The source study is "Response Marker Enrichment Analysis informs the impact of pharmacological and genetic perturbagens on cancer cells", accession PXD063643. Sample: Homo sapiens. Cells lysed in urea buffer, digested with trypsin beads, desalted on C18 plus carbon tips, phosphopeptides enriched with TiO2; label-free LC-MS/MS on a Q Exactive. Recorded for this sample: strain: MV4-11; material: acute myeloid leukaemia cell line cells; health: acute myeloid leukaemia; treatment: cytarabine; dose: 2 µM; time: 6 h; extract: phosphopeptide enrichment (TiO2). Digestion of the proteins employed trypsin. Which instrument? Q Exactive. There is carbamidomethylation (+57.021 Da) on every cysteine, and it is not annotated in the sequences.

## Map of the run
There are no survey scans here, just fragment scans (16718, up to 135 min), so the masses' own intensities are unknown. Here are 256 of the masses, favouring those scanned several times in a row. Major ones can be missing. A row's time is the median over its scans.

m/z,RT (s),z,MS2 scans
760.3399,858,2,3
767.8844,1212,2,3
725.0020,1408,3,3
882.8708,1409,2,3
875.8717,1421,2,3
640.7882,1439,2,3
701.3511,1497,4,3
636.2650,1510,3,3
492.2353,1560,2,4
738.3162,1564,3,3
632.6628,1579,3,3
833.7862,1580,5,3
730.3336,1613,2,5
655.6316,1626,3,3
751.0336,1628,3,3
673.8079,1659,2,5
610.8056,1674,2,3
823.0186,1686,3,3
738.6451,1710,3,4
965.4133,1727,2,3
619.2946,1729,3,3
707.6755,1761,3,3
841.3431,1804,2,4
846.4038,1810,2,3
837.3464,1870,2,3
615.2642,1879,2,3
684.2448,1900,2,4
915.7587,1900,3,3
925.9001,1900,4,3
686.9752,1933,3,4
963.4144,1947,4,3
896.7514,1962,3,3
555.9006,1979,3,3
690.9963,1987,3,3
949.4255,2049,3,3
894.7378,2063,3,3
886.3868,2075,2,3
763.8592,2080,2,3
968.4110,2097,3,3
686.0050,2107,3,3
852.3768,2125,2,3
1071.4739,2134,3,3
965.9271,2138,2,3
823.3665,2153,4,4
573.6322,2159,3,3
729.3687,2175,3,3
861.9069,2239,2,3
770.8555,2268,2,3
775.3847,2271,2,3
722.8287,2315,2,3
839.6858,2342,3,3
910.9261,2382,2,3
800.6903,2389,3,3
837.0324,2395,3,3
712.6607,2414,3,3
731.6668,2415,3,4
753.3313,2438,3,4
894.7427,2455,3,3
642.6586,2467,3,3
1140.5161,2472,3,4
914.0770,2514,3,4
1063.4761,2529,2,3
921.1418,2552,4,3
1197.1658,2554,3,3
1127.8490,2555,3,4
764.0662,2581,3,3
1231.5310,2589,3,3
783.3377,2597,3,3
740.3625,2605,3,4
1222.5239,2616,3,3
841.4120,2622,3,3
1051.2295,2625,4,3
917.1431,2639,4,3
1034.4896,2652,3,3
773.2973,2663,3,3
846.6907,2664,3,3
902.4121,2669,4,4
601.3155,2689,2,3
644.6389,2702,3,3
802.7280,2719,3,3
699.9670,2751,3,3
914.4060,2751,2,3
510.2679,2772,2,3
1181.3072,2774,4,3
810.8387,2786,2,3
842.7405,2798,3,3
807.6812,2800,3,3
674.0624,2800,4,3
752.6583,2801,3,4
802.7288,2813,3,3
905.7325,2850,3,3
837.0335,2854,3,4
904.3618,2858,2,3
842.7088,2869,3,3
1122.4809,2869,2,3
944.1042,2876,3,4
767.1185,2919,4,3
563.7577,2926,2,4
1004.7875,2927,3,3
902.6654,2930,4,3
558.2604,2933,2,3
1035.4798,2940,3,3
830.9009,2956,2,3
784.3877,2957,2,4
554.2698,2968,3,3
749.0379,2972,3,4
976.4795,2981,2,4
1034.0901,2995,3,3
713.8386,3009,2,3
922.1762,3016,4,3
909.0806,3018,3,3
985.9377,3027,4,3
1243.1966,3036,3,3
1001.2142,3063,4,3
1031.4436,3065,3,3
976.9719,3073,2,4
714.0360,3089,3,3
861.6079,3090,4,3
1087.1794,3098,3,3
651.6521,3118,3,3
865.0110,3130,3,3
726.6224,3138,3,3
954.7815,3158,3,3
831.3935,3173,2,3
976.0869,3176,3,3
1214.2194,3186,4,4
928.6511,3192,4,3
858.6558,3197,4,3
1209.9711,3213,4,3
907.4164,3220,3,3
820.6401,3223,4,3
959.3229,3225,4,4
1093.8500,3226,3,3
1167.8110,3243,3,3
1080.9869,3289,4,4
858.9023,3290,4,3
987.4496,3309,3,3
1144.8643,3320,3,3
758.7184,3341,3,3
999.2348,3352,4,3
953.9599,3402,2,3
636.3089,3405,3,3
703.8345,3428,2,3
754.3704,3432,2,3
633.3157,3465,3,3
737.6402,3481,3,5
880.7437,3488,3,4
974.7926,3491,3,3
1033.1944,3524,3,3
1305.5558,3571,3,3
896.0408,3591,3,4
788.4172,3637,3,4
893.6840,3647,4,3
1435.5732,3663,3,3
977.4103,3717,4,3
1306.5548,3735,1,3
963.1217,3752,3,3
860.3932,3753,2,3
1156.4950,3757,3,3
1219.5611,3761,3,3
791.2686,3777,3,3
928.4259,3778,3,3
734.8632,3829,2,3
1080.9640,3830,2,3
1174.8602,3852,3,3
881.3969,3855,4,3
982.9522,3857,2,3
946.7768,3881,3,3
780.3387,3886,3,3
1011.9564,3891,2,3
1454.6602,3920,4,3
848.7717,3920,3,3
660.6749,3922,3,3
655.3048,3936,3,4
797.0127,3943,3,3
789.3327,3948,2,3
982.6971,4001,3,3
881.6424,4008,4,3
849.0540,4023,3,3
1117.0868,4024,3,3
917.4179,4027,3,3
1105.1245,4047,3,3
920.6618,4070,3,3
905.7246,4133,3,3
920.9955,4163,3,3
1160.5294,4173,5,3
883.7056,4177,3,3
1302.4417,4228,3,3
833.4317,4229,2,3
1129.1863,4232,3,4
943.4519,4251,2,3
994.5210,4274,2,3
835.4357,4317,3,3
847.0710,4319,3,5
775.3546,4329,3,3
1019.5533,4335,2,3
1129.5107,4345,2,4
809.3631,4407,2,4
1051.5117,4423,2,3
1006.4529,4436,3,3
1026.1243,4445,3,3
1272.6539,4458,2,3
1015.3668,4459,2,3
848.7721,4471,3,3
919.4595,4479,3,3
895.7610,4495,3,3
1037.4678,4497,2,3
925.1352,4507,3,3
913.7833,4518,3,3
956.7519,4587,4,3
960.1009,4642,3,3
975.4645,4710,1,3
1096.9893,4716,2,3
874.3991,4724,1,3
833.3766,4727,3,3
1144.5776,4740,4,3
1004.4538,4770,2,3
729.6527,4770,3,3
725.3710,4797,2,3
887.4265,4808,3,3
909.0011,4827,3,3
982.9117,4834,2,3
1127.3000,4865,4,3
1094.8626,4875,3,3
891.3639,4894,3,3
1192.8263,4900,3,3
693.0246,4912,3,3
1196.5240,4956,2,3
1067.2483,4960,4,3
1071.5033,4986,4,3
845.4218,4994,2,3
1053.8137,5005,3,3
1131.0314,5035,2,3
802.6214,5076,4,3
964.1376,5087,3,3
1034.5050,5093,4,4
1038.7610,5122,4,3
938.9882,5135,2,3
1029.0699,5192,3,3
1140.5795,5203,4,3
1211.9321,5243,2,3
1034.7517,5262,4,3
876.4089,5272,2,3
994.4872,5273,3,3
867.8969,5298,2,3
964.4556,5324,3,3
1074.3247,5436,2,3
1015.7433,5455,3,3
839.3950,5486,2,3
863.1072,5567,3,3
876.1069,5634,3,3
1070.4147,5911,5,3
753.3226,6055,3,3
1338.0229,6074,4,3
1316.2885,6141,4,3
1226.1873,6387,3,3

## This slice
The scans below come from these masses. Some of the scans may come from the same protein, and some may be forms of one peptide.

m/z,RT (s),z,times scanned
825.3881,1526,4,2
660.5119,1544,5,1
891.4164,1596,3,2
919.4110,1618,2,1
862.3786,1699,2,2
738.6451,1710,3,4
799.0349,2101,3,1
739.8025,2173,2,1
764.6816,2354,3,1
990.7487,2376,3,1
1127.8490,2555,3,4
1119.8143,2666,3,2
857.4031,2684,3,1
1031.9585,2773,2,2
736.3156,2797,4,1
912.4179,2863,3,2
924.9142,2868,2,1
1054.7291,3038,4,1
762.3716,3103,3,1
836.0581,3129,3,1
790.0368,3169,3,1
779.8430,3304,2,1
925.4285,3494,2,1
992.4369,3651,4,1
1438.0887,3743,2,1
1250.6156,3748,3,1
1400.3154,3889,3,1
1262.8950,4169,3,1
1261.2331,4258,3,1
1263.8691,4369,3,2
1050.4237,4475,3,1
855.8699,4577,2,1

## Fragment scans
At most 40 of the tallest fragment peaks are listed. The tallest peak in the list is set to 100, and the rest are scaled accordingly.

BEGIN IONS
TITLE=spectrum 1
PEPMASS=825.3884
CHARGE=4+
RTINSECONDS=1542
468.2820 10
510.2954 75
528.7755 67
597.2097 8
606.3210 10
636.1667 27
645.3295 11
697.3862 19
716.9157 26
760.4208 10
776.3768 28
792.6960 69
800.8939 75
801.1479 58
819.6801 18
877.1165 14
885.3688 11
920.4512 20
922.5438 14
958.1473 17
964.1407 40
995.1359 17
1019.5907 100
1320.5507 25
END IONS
Interpreted peaks:
697.3862  y(6)
922.5438  y(8)
1019.5907  y(9)
510.2954  y(9)^2+
716.9157  y(13)^2+
760.4208  y(14)^2+
606.3210  y(16)^3+
468.2820  y(4)-17
800.8939  p-98^4+
801.1479  p-98^4+ isotope
Rank 1: S[+79.9663]LENETLNKEEDCHSPTSKPPKPDQPLK - 30%; or SLENETLNKEEDCHS[+79.9663]PTSKPPKPDQPLK - 20%; or SLENET[+79.9663]LNKEEDCHSPTSKPPKPDQPLK - 10%
Positional isomers that this scan does not fully resolve.
Source protein: Eukaryotic translation initiation factor 4B (EIF4B, P23588), if the peptide is right

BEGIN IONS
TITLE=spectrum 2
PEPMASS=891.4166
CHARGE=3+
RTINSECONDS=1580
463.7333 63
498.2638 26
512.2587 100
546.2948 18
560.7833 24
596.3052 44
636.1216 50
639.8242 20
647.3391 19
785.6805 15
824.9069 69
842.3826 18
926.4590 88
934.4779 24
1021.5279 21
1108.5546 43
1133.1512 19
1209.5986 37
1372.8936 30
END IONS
Interpreted peaks:
546.2948  y(5)
647.3391  y(6)
934.4779  y(9)
1021.5279  y(10)
1108.5546  y(11)
1209.5986  y(12)
824.9069  y(17)^2+
926.4590  b(10)-98
463.7333  b(10)-98^2+
512.2587  b(11)-98^2+
560.7833  b(12)-98^2+
596.3052  b(13)-98^2+
639.8242  b(14)-98^2+
Rank 1: GVHIHQAGGS[+79.9663]PPASSTSSSSLTNDVAK - 90%
Source protein: Regulatory-associated protein of mTOR (RPTOR, Q8N122)

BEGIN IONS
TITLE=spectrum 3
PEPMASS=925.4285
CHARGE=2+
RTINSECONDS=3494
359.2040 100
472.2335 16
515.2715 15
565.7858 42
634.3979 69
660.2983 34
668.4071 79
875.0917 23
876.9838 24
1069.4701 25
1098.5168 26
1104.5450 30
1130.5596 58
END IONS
Interpreted peaks:
359.2040  y(3)
668.4071  y(6)
1130.5596  y(10)
565.7858  y(10)^2+
Rank 1: NVIPDT[+79.9663]PPST[+79.9663]PLVPSR - 45%; or NVIPDT[+79.9663]PPS[+79.9663]TPLVPSR - 15%
Positional isomers that this scan does not fully resolve.
Source protein: A-kinase anchor protein 11 (AKAP11, Q9UKA4), if the peptide is right

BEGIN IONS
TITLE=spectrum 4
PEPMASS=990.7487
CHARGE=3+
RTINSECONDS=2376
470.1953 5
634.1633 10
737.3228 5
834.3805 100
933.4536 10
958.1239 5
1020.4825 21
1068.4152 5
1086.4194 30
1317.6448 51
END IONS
Interpreted peaks:
737.3228  y(7)
834.3805  y(8)
933.4536  y(9)
1020.4825  y(10)
1317.6448  y(13)
1086.4194  b(11)-98
470.1953  int(PGNSN)
Rank 1: S[+79.9663]PISDNSGCDAPGNSNPSLSVPSSAESEK - 40%; or SPISDNS[+79.9663]GCDAPGNSNPSLSVPSSAESEK - 10%; or SPIS[+79.9663]DNSGCDAPGNSNPSLSVPSSAESEK - 10%
Positional isomers that this scan does not fully resolve.
Source protein: Protein SCAF11 (SCAF11, Q99590), if the peptide is right

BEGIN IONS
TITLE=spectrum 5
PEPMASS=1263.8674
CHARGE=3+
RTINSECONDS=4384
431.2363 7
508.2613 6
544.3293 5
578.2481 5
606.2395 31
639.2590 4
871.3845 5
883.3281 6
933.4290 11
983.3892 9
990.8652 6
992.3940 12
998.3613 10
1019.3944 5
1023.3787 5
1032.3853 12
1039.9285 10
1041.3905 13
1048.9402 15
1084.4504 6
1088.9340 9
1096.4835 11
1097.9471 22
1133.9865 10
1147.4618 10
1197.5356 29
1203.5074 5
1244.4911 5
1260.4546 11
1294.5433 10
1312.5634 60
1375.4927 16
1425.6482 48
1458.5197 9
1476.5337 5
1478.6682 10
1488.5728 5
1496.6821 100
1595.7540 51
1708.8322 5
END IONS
Interpreted peaks:
431.2363  y(3)
544.3293  y(4)
933.4290  y(7)
1096.4835  y(8)
1197.5356  y(9)
1312.5634  y(10)
1425.6482  y(11)
1496.6821  y(12)
1595.7540  y(13)
1708.8322  y(14)
606.2395  b(5)
871.3845  b(8)
1244.4911  b(11)
1488.5728  b(13)
990.8652  b(17)^2+
1041.3905  b(18)^2+
1097.9471  b(19)^2+
1147.4618  b(20)^2+
1294.5433  y(10)-18
1478.6682  y(12)-18
508.2613  b(5)-98
983.3892  b(9)-17
992.3940  b(18)-98^2+
1032.3853  b(18)-18^2+
1048.9402  b(19)-98^2+
1088.9340  b(19)-18^2+
1133.9865  b(21)-98^2+
578.2481  a(5)
639.2590  int(PPAEED)
Rank 1: GRS[+79.9663]PQPPAEEDEDDFDDTLVAIDTYNCDLHFK - 90%
Source protein: Heterogeneous nuclear ribonucleoprotein U-like protein 1 (HNRNPUL1, Q9BUJ2)

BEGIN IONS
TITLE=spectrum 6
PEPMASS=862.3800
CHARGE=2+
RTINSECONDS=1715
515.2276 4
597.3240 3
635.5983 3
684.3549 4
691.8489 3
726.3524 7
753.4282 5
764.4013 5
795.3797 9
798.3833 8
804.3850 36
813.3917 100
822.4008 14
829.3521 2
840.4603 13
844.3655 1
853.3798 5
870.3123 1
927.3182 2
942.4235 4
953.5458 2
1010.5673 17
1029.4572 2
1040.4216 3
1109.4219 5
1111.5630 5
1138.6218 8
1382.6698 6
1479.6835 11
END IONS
Interpreted peaks: none
Rank 1: unassigned

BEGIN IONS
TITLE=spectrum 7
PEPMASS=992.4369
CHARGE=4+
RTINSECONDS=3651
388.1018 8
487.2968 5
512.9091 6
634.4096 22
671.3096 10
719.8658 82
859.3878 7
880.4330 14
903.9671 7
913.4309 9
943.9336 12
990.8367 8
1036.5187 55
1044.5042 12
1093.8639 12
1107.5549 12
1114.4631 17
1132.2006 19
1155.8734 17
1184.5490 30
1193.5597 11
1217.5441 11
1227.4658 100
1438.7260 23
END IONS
Interpreted peaks:
1036.5187  y(10)
1107.5549  y(11)
1438.7260  y(14)
719.8658  y(14)^2+
1193.5597  y(22)^2+
880.4330  y(24)^3+
1184.5490  y(22)-18^2+
Rank 1: [+42.0106]-M[+15.9949]ESADFYEAEPRPPMSSHLQS[+79.9663]PPHAPSSAAFGFPR - 25%; or [+42.0106]-M[+15.9949]ESADFY[+79.9663]EAEPRPPMSSHLQSPPHAPSSAAFGFPR - 15%; or [+42.0106]-M[+15.9949]ES[+79.9663]ADFYEAEPRPPMSSHLQSPPHAPSSAAFGFPR - 10%
Positional isomers that this scan does not fully resolve.
Source protein: CCAAT/enhancer-binding protein alpha (CEBPA, P49715), if the peptide is right

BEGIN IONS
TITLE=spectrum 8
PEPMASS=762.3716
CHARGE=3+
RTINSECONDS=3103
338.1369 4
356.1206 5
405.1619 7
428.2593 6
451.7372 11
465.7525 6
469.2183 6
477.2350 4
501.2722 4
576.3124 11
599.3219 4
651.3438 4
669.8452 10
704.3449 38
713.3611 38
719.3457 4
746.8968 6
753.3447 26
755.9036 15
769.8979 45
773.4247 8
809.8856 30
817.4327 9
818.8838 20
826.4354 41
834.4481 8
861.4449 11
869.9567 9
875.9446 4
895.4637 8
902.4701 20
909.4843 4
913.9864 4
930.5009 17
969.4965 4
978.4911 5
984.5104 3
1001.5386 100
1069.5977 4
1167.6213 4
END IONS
Interpreted peaks:
773.4247  b(7)
902.4701  b(8)
451.7372  b(8)^2+
1001.5386  b(9)
501.2722  b(9)^2+
818.8838  b(15)^2+
984.5104  b(9)-17
1167.6213  b(11)-98
669.8452  b(13)-98^2+
713.3611  b(14)-98^2+
753.3447  b(14)-18^2+
769.8979  b(15)-98^2+
809.8856  b(15)-18^2+
826.4354  b(16)-98^2+
869.9567  b(17)-98^2+
405.1619  int(SSET)
576.3124  int(PLHEV)
Rank 1: APEKPLHEVPS[+79.9663]GNSLLSSETI - 60%; or APEKPLHEVPSGNS[+79.9663]LLSSETI - 25%
Positional isomers that this scan does not fully resolve.
Source protein: SH3 domain-containing kinase-binding protein 1 (SH3KBP1, Q96B97)

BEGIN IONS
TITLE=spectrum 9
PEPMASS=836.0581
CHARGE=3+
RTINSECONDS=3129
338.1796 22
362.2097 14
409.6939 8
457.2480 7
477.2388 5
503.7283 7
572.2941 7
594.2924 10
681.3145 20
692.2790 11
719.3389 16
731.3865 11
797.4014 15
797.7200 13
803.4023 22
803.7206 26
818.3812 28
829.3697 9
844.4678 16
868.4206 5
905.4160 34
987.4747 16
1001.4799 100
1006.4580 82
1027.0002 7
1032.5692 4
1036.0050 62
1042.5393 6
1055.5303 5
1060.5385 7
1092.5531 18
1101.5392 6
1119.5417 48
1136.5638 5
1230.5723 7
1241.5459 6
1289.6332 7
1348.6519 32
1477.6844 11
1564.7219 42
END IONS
Interpreted peaks:
362.2097  y(3)
477.2388  y(4)
681.3145  y(6)
818.3812  y(7)
409.6939  y(7)^2+
905.4160  y(8)
1006.4580  y(9)
503.7283  y(9)^2+
1119.5417  y(10)
1348.6519  y(12)
1477.6844  y(13)
1564.7219  y(14)
338.1796  b(3)
829.3697  b(8)
1101.5392  y(10)-18
1230.5723  y(11)-17
987.4747  y(19)-98^2+
1036.0050  y(20)-98^2+
1092.5531  y(21)-98^2+
731.3865  b(8)-98
844.4678  b(9)-98
1060.5385  b(11)-98
1241.5459  b(12)-18
1289.6332  b(13)-98
803.4023  p-98^3+
Rank 1: HSLPS[+79.9663]GLGLSETQITSHGFDNTK - 98%
Source protein: Arfaptin-1 (ARFIP1, P53367)

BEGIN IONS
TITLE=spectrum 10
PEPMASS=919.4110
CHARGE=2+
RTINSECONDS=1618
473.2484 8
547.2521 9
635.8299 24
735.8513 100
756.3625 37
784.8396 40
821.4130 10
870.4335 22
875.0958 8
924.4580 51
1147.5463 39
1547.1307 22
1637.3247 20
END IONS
Interpreted peaks:
473.2484  y(5)
756.3625  y(8)
924.4580  y(10)
784.8396  y(16)^2+
1147.5463  y(13)-98
735.8513  y(16)-98^2+
870.4335  p-98^2+
Rank 1: TPAPPEPGS[+79.9663]PAPGEGPSGR - 90%
Source protein: TCF3 fusion partner (TFPT, P0C1Z6)

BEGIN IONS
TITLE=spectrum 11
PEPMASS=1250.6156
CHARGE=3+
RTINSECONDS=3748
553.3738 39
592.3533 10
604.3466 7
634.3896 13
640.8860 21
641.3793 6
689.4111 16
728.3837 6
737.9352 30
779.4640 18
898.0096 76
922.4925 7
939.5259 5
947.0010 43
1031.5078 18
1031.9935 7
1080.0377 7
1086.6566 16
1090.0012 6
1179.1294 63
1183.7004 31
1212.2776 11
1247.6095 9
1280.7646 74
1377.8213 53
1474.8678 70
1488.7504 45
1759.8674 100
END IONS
Interpreted peaks:
553.3738  y(5)
779.4640  y(7)
1086.6566  y(10)
1183.7004  y(11)
592.3533  y(11)^2+
1280.7646  y(12)
640.8860  y(12)^2+
1377.8213  y(13)
689.4111  y(13)^2+
1474.8678  y(14)
737.9352  y(14)^2+
947.0010  y(18)^2+
604.3466  b(5)
1247.6095  b(11)
1488.7504  b(14)
898.0096  y(18)-98^2+
1759.8674  b(17)-98
Rank 1: KPSKYPLCSADAAVSTT[+79.9663]PPGS[+79.9663]PPPPPPLPEPPVLK - 45%; or KPSKYPLCSADAAVS[+79.9663]TTPPGS[+79.9663]PPPPPPLPEPPVLK - 30%; or KPSKYPLCSADAAVST[+79.9663]TPPGS[+79.9663]PPPPPPLPEPPVLK - 10%
Positional isomers that this scan does not fully resolve.
Source protein: Death-inducer obliterator 1 (DIDO1, Q9BTC0)

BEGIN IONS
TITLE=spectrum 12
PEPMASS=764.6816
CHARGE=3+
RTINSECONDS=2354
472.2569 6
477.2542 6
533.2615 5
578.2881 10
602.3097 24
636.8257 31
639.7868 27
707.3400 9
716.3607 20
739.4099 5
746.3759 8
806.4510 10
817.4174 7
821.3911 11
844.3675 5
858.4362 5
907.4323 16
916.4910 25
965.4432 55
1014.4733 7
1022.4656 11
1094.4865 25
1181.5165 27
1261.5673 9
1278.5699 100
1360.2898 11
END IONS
Interpreted peaks:
707.3400  y(6)
821.3911  y(8)
965.4432  y(10)
1094.4865  y(11)
1181.5165  y(12)
1278.5699  y(13)
639.7868  y(13)^2+
844.3675  b(9)
1014.4733  b(11)
602.3097  y(5)-18
578.2881  b(7)-98
746.3759  b(9)-98
817.4174  b(10)-98
916.4910  b(11)-98
Rank 1: T[+79.9663]PAAPASPAAVPSEGSGGSTTGWR - 45%; or TPAAPAS[+79.9663]PAAVPSEGSGGSTTGWR - 45%
Positional isomers that this scan does not fully resolve.
Source protein: Major centromere autoantigen B (CENPB, P07199)

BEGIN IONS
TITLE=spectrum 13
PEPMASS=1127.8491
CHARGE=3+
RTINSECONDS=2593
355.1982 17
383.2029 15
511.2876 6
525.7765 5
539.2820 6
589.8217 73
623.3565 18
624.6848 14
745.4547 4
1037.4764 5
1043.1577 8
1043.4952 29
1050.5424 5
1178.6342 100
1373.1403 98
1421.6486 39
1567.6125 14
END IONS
Interpreted peaks:
623.3565  y(5)
1178.6342  y(10)
589.8217  y(10)^2+
539.2820  b(6)
1373.1403  y(26)-98^2+
511.2876  a(6)
Rank 1: GVPN[+0.9840]GIPAEDSEQLAS[+79.9663]GQEAGDPGCLKPLHEK - 60%
Source protein: Integrin alpha-L (ITGAL, P20701), if the peptide is right

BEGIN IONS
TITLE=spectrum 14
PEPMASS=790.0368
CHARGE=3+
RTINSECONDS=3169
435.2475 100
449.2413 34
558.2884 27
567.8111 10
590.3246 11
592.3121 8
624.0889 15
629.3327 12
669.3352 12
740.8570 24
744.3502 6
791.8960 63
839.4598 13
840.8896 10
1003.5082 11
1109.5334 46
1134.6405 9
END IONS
Interpreted peaks:
558.2884  y(5)
629.3327  y(6)
839.4598  y(8)
567.8111  y(11)^2+
840.8896  y(16)^2+
590.3246  b(7)-98
Rank 1: GPAAPLT[+79.9663]PGPQS[+79.9663]PPTPLAPGQEK - 35%; or GPAAPLTPGPQS[+79.9663]PPT[+79.9663]PLAPGQEK - 15%; or YTPPTQPPIS[+79.9663]PPYQEACTLK - 10%; or GPAAPLT[+79.9663]PGPQSPPT[+79.9663]PLAPGQEK - 10%
Source protein: Deformed epidermal autoregulatory factor 1 homolog (DEAF1, O75398), if the peptide is right

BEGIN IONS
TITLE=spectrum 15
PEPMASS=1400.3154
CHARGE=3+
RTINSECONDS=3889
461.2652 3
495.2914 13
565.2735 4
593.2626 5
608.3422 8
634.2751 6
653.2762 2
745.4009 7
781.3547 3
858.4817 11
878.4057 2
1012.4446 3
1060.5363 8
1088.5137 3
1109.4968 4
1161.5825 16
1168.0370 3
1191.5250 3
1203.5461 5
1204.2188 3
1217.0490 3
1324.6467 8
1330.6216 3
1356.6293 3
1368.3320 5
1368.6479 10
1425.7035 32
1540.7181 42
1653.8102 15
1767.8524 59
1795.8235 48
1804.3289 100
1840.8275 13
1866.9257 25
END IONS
Interpreted peaks:
461.2652  y(4)
608.3422  y(5)
745.4009  y(6)
858.4817  y(7)
1060.5363  y(9)
1161.5825  y(10)
1324.6467  y(11)
1425.7035  y(12)
1540.7181  y(13)
1653.8102  y(14)
1767.8524  y(15)
1866.9257  y(16)
593.2626  b(5)
495.2914  b(5)-98
1356.6293  b(12)-17
565.2735  a(5)
653.2762  int(PPEEEA)
Rank 1: SKS[+79.9663]PLPPEEEAKDEEEDQTLVNLDTYTSDLHFQVSK - 75%; or S[+79.9663]KSPLPPEEEAKDEEEDQTLVNLDTYTSDLHFQVSK - 15%
Positional isomers that this scan does not fully resolve.
Source protein: Heterogeneous nuclear ribonucleoprotein U-like protein 2 (HNRNPUL2, Q1KMD3)

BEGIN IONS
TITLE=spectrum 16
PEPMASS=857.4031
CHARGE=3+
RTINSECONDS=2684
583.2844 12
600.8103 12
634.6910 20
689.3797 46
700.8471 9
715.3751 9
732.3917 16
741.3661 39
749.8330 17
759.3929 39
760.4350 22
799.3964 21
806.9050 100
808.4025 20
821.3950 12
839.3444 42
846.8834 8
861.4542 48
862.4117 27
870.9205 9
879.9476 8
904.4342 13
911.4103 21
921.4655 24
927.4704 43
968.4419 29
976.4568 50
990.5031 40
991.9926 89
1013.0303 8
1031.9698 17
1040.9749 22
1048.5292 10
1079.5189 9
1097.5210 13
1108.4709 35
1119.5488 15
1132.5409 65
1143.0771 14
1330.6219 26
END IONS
Interpreted peaks:
1132.5409  y(10)
1097.5210  y(19)^2+
732.3917  b(7)
600.8103  b(11)^2+
862.4117  b(16)^2+
976.4568  b(18)^2+
1040.9749  b(19)^2+
715.3751  y(6)-17
806.9050  y(15)-98^2+
846.8834  y(15)-18^2+
1048.5292  y(19)-98^2+
870.9205  b(17)-98^2+
911.4103  b(17)-17^2+
927.4704  b(18)-98^2+
991.9926  b(19)-98^2+
1031.9698  b(19)-18^2+
Rank 1: STSTLEIQPSRAS[+79.9663]PTSDIESVER - 80%; or STSTLEIQPS[+79.9663]RASPTSDIESVER - 10%
Positional isomers that this scan does not fully resolve.
Source protein: DDB1- and CUL4-associated factor 5 (DCAF5, Q96JK2)

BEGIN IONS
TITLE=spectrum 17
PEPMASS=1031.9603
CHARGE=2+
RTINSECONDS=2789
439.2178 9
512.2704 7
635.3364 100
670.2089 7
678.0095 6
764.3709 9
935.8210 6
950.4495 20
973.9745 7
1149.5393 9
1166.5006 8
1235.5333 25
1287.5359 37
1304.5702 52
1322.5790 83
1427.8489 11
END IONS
Interpreted peaks:
439.2178  y(3)
635.3364  y(5)
764.3709  y(6)
950.4495  y(8)
1166.5006  y(10)
1235.5333  y(11)-98
1322.5790  y(12)-98
512.2704  b(5)-18
Rank 1: LLESSLSS[+79.9663]SEGEEPVEYK - 55%; or LLESSLSSS[+79.9663]EGEEPVEYK - 25%; or LLESSLS[+79.9663]SSEGEEPVEYK - 10%
Positional isomers that this scan does not fully resolve.
Source protein: Integrin alpha-5 (ITGA5, P08648)

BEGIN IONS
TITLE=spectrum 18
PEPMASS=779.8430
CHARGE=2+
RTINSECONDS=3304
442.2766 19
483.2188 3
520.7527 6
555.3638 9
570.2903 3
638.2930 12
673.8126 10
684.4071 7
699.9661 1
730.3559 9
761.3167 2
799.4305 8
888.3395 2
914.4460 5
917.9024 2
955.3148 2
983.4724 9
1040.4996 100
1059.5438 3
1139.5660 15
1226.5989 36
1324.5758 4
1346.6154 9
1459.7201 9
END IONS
Interpreted peaks:
442.2766  y(4)
555.3638  y(5)
684.4071  y(6)
799.4305  y(7)
914.4460  y(8)
1324.5758  y(12)
983.4724  y(9)-98
1040.4996  y(10)-98
520.7527  y(10)-98^2+
1139.5660  y(11)-98
570.2903  y(11)-98^2+
1226.5989  y(12)-98
Rank 1: SFSVGS[+79.9663]DDELGPIR - 98%
Source protein: Rho GTPase-activating protein 35 (ARHGAP35, Q9NRY4)

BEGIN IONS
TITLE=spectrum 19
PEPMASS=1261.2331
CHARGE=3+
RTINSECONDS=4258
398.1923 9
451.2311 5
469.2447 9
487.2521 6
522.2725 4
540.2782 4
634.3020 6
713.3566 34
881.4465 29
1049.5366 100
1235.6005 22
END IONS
Interpreted peaks:
713.3566  y(7)
881.4465  y(9)
1049.5366  y(11)
1235.6005  y(13)
451.2311  int(LHAE)
Rank 1: APEGDDFLS[+79.9663]LHAESDGEGALQVDLGEPAPAPPAADSR - 30%; or APEGDDFLSLHAES[+79.9663]DGEGALQVDLGEPAPAPPAADSR - 30%
Positional isomers that this scan does not fully resolve.
Source protein: Splicing factor, arginine/serine-rich 19 (SCAF1, Q9H7N4), if the peptide is right

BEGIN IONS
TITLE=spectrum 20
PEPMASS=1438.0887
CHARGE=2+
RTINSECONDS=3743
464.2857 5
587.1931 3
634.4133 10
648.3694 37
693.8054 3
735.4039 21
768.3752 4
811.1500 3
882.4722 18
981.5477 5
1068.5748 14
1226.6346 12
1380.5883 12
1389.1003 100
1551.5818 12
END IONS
Interpreted peaks:
464.2857  y(4)
648.3694  y(6)
735.4039  y(7)
882.4722  y(8)
981.5477  y(9)
1068.5748  y(10)
1226.6346  y(12)
587.1931  b(6)-98
1551.5818  b(14)-98
1389.1003  p-98^2+
Rank 1: SEDDS[+79.9663]AKFDSNEEDSASVFSPSFGLK - 35%; or SEDDSAKFDS[+79.9663]NEEDSASVFSPSFGLK - 30%; or S[+79.9663]EDDSAKFDSNEEDSASVFSPSFGLK - 20%
Positional isomers that this scan does not fully resolve.
Source protein: DNA topoisomerase 2-beta (TOP2B, Q02880)

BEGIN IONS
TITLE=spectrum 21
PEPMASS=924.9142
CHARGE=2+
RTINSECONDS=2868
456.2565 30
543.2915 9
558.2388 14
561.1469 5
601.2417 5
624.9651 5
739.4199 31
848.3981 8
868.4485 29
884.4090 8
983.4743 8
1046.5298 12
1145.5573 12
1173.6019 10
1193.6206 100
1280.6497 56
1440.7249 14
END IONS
Interpreted peaks:
456.2565  y(4)
543.2915  y(5)
739.4199  y(7)
868.4485  y(8)
983.4743  y(9)
1193.6206  y(11)
1280.6497  y(12)
558.2388  b(6)-98
Rank 1: AGS[+79.9663]LCSPLDEPVSPPSR - 80%; or AGSLCS[+79.9663]PLDEPVSPPSR - 5%
Positional isomers that this scan does not fully resolve.
Source protein: Phosphoinositide 3-kinase regulatory subunit 5 (PIK3R5, Q8WYR1)

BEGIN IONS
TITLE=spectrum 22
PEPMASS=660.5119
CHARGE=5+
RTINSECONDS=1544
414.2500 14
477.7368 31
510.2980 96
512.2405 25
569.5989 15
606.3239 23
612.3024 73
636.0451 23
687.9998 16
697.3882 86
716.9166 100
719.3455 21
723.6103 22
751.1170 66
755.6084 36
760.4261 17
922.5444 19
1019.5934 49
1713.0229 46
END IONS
Interpreted peaks:
697.3882  y(6)
922.5444  y(8)
1019.5934  y(9)
510.2980  y(9)^2+
716.9166  y(13)^2+
760.4261  y(14)^2+
606.3239  y(16)^3+
Rank 1: S[+79.9663]LENETLNKEEDCHSPTSKPPKPDQPLK - 35%; or SLENET[+79.9663]LNKEEDCHSPTSKPPKPDQPLK - 15%; or SLENETLNKEEDCHS[+79.9663]PTSKPPKPDQPLK - 10%
Positional isomers that this scan does not fully resolve.
Source protein: Eukaryotic translation initiation factor 4B (EIF4B, P23588), if the peptide is right

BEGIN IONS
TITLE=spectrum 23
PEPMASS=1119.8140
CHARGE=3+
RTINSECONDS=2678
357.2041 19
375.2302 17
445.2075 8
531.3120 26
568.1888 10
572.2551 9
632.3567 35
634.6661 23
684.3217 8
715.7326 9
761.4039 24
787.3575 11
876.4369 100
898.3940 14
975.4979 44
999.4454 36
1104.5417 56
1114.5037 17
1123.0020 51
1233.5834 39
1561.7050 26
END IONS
Interpreted peaks:
531.3120  y(5)
632.3567  y(6)
761.4039  y(7)
876.4369  y(8)
975.4979  y(9)
1104.5417  y(10)
1233.5834  y(11)
787.3575  b(7)
1123.0020  y(20)-17^2+
898.3940  b(8)-17
684.3217  int(PTVQEE)
Rank 1: SNIQENTQT[+79.9663]PTVQEESEEEEVDETGVEVK - 50%; or SNIQENTQTPTVQEES[+79.9663]EEEEVDETGVEVK - 25%; or SNIQENTQTPT[+79.9663]VQEESEEEEVDETGVEVK - 15%
Positional isomers that this scan does not fully resolve.
Source protein: Nascent polypeptide-associated complex subunit alpha (NACA, Q13765)

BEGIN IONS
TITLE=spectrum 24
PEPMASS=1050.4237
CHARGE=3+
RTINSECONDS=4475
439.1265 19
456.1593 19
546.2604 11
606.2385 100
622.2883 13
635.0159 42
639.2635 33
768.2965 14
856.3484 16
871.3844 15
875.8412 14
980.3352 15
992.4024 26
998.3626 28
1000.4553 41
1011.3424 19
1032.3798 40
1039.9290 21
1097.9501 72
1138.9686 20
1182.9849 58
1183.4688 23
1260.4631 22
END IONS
Compared with scan 5, this peptide measures about 640.33 Da lighter. The peaks in common include scan 5's b(5) and b(8). Moved by the same mass: scan 5's y(8) to 456.1593 (y(3) here), y(12) to 856.3484 (y(7) here).
Interpreted peaks:
456.1593  y(3)
856.3484  y(7)
606.2385  b(5)
871.3844  b(8)
875.8412  b(15)^2+
1182.9849  b(21)^2+
439.1265  y(3)-17
768.2965  y(6)-17
992.4024  b(18)-98^2+
1032.3798  b(18)-18^2+
1138.9686  b(20)-17^2+
639.2635  int(PPAEED)
Rank 1: GRS[+79.9663]PQPPAEEDEDDFDDTLVAIDTYNC - 90%
Source protein: Heterogeneous nuclear ribonucleoprotein U-like protein 1 (HNRNPUL1, Q9BUJ2)

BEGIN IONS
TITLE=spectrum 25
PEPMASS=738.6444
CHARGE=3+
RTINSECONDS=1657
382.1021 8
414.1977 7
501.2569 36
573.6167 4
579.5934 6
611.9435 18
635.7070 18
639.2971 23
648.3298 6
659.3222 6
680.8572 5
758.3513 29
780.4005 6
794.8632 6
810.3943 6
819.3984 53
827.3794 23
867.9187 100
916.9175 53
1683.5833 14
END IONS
Interpreted peaks: none
Rank 1: not identified

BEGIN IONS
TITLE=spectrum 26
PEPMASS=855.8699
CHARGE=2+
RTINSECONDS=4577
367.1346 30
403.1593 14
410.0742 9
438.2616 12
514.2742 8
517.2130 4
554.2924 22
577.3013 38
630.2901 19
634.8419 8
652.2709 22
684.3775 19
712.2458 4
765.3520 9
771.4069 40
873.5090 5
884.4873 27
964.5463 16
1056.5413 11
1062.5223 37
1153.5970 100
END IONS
Interpreted peaks:
514.2742  y(5)
684.3775  y(7)
771.4069  y(8)
884.4873  y(9)
1056.5413  y(11)
1153.5970  y(12)
577.3013  y(12)^2+
Rank 1: CVS[+79.9663]MPGDISGLQGGPR - 90%
Source protein: Patatin-like phospholipase domain-containing protein 6 (PNPLA6, Q8IY17)

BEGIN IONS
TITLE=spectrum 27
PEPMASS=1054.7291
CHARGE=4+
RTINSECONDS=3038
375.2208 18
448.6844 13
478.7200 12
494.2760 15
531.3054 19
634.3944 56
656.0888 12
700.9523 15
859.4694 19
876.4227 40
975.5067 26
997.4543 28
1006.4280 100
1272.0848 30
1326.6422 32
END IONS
Interpreted peaks:
375.2208  y(3)
531.3054  y(5)
876.4227  y(8)
975.5067  y(9)
859.4694  b(8)
Rank 1: FKVQGEAVSNIQENTQT[+79.9663]PTVQEESEEEEVDETGVEVK - 25%; or FKVQGEAVSNIQENTQTPTVQEES[+79.9663]EEEEVDETGVEVK - 10%; or FKVQGEAVS[+79.9663]NIQENTQTPTVQEESEEEEVDETGVEVK - 10%; or FKVQGEAVSNIQENT[+79.9663]QTPTVQEESEEEEVDETGVEVK - 5%
Positional isomers that this scan does not fully resolve.
Source protein: Nascent polypeptide-associated complex subunit alpha (NACA, Q13765), if the peptide is right

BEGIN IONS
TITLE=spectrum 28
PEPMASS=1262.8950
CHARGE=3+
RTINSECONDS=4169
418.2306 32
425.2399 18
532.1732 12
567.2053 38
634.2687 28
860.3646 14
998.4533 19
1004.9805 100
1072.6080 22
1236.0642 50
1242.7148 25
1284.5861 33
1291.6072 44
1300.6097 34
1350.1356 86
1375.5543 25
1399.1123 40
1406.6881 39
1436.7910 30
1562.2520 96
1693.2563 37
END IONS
Interpreted peaks:
418.2306  y(4)
1072.6080  y(10)
1242.7148  y(12)
1436.7910  y(14)
1284.5861  y(24)^2+
567.2053  b(5)
1004.9805  y(20)-98^2+
425.2399  int(PDVI)
Rank 1: SYNDSPDVIVEAQFDGS[+79.9663]DSEDGHGITQNVLVDGVK - 30%; or SYNDSPDVIVEAQFDGSDS[+79.9663]EDGHGITQNVLVDGVK - 25%
Positional isomers that this scan does not fully resolve.
Source protein: DIS3-like exonuclease 2 (DIS3L2, Q8IYB7), if the peptide is right

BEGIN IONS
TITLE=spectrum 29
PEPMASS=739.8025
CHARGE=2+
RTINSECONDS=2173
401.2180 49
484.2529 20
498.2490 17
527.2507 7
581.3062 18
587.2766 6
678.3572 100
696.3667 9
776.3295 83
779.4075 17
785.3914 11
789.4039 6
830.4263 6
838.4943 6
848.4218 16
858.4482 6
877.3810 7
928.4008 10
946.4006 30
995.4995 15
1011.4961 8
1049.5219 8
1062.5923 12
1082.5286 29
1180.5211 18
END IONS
Interpreted peaks:
401.2180  y(3)
776.3295  y(6)
877.3810  y(7)
484.2529  y(4)-98
581.3062  y(5)-98
678.3572  y(6)-98
779.4075  y(7)-98
946.4006  y(8)-98
1180.5211  y(10)-98
Rank 1: VTSFS[+79.9663]TPPT[+79.9663]PER - 60%; or VTS[+79.9663]FSTPPT[+79.9663]PER - 30%; or VT[+79.9663]SFSTPPT[+79.9663]PER - 5%
Positional isomers that this scan does not fully resolve.
Source protein: Uncharacterized protein KIAA0930 (KIAA0930, Q6ICG6)

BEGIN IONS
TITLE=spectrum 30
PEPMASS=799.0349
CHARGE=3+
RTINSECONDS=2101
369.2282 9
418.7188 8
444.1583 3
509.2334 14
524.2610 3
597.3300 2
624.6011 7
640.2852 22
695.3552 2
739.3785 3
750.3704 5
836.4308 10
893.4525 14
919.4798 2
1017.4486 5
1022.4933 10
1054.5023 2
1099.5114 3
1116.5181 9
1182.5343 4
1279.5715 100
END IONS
Interpreted peaks:
369.2282  y(3)
739.3785  y(7)
836.4308  y(8)
418.7188  y(8)^2+
893.4525  y(9)
1022.4933  y(10)
1182.5343  y(11)
1279.5715  y(12)
640.2852  y(12)^2+
1017.4486  b(10)
509.2334  b(10)^2+
1116.5181  b(11)
524.2610  b(6)-98
919.4798  b(10)-98
1099.5114  b(11)-17
444.1583  int(PCEG)
Rank 1: RPGGSS[+79.9663]PLNAVPCEGPPGSEPPR - 70%; or RPGGS[+79.9663]SPLNAVPCEGPPGSEPPR - 15%
Positional isomers that this scan does not fully resolve.
Source protein: Protein PRRC2A (PRRC2A, P48634)

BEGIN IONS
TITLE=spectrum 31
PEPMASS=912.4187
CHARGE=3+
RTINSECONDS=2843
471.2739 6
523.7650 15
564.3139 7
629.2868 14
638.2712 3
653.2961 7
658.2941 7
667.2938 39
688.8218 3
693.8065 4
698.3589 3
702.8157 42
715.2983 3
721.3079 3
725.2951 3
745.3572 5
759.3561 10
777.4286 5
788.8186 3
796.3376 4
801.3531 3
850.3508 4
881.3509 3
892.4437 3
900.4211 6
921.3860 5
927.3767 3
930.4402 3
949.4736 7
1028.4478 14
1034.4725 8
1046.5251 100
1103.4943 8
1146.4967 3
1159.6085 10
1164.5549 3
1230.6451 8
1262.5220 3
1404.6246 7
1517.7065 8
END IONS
Interpreted peaks: none
Rank 1: none found

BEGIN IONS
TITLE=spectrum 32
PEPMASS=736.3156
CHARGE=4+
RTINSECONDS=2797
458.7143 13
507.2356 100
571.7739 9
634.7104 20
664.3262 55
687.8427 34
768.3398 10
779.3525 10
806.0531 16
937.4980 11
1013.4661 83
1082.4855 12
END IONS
Interpreted peaks:
664.3262  y(6)
779.3525  y(7)
458.7143  y(8)^2+
1013.4661  y(9)
507.2356  y(9)^2+
Rank 1: SGGLQT[+79.9663]PECLSREGS[+79.9663]PIPHDPEFGSK - 30%; or S[+79.9663]GGLQTPECLSREGS[+79.9663]PIPHDPEFGSK - 10%; or SGGLQTPECLS[+79.9663]REGS[+79.9663]PIPHDPEFGSK - 5%; or SGGLQT[+79.9663]PECLS[+79.9663]REGSPIPHDPEFGSK - 5%
Positional isomers that this scan does not fully resolve.
Source protein: Forkhead box protein K1 (FOXK1, P85037), if the peptide is right

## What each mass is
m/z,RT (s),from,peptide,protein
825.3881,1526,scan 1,S[+79.9663]LENETLNKEEDCHSPTSKPPKPDQPLK (only a guess),"EIF4B, if the peptide is right"
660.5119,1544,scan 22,S[+79.9663]LENETLNKEEDCHSPTSKPPKPDQPLK (only a guess),"EIF4B, if the peptide is right"
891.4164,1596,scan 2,GVHIHQAGGS[+79.9663]PPASSTSSSSLTNDVAK,RPTOR
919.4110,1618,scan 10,TPAPPEPGS[+79.9663]PAPGEGPSGR,TFPT
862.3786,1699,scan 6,unassigned,-
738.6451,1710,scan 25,unassigned,-
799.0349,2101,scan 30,RPGGSS[+79.9663]PLNAVPCEGPPGSEPPR (site uncertain),PRRC2A
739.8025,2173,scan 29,VTSFS[+79.9663]TPPT[+79.9663]PER (site uncertain),KIAA0930
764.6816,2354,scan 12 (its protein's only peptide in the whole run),T[+79.9663]PAAPASPAAVPSEGSGGSTTGWR (site uncertain),CENPB (rests on one peptide)
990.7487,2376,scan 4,S[+79.9663]PISDNSGCDAPGNSNPSLSVPSSAESEK (only a guess),"SCAF11, if the peptide is right"
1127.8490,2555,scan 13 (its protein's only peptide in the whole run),GVPN[+0.9840]GIPAEDSEQLAS[+79.9663]GQEAGDPGCLKPLHEK (uncertain),"ITGAL, if the peptide is right (rests on one peptide)"
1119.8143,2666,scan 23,SNIQENTQT[+79.9663]PTVQEESEEEEVDETGVEVK (site uncertain),NACA
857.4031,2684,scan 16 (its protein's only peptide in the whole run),STSTLEIQPSRAS[+79.9663]PTSDIESVER (site uncertain),DCAF5 (rests on one peptide)
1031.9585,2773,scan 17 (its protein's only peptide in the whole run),LLESSLSS[+79.9663]SEGEEPVEYK (site uncertain),ITGA5 (rests on one peptide)
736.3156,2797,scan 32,SGGLQT[+79.9663]PECLSREGS[+79.9663]PIPHDPEFGSK (only a guess),"FOXK1, if the peptide is right"
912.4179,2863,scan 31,unassigned,-
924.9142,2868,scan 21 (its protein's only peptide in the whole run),AGS[+79.9663]LCSPLDEPVSPPSR (site uncertain),PIK3R5 (rests on one peptide)
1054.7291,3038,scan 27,FKVQGEAVSNIQENTQT[+79.9663]PTVQEESEEEEVDETGVEVK (only a guess),"NACA, if the peptide is right"
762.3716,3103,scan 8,APEKPLHEVPS[+79.9663]GNSLLSSETI (site uncertain),SH3KBP1
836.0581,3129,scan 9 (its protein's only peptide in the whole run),HSLPS[+79.9663]GLGLSETQITSHGFDNTK,ARFIP1 (rests on one peptide)
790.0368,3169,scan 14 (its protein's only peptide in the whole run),GPAAPLT[+79.9663]PGPQS[+79.9663]PPTPLAPGQEK (only a guess),"DEAF1, if the peptide is right (rests on one peptide)"
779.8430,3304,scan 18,SFSVGS[+79.9663]DDELGPIR,ARHGAP35
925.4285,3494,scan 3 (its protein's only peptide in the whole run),NVIPDT[+79.9663]PPST[+79.9663]PLVPSR (only a guess),"AKAP11, if the peptide is right (rests on one peptide)"
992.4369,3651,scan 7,[+42.0106]-M[+15.9949]ESADFYEAEPRPPMSSHLQS[+79.9663]PPHAPSSAAFGFPR (only a guess),"CEBPA, if the peptide is right"
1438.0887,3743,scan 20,SEDDS[+79.9663]AKFDSNEEDSASVFSPSFGLK (site uncertain),TOP2B
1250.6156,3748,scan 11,KPSKYPLCSADAAVSTT[+79.9663]PPGS[+79.9663]PPPPPPLPEPPVLK (site uncertain),DIDO1
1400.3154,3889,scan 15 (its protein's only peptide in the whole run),SKS[+79.9663]PLPPEEEAKDEEEDQTLVNLDTYTSDLHFQVSK (site uncertain),HNRNPUL2 (rests on one peptide)
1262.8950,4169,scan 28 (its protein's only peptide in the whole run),SYNDSPDVIVEAQFDGS[+79.9663]DSEDGHGITQNVLVDGVK (only a guess),"DIS3L2, if the peptide is right (rests on one peptide)"
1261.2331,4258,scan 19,APEGDDFLS[+79.9663]LHAESDGEGALQVDLGEPAPAPPAADSR (only a guess),"SCAF1, if the peptide is right"
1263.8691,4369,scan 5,GRS[+79.9663]PQPPAEEDEDDFDDTLVAIDTYNCDLHFK,HNRNPUL1
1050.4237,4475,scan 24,GRS[+79.9663]PQPPAEEDEDDFDDTLVAIDTYNC,HNRNPUL1
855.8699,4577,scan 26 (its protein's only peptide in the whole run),CVS[+79.9663]MPGDISGLQGGPR,PNPLA6 (rests on one peptide)

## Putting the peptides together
- Scans 5 and 24: 2 peptides of Heterogeneous nuclear ribonucleoprotein U-like protein 1 (HNRNPUL1, Q9BUJ2). These scans cover residues 192-223 of its 856 residues.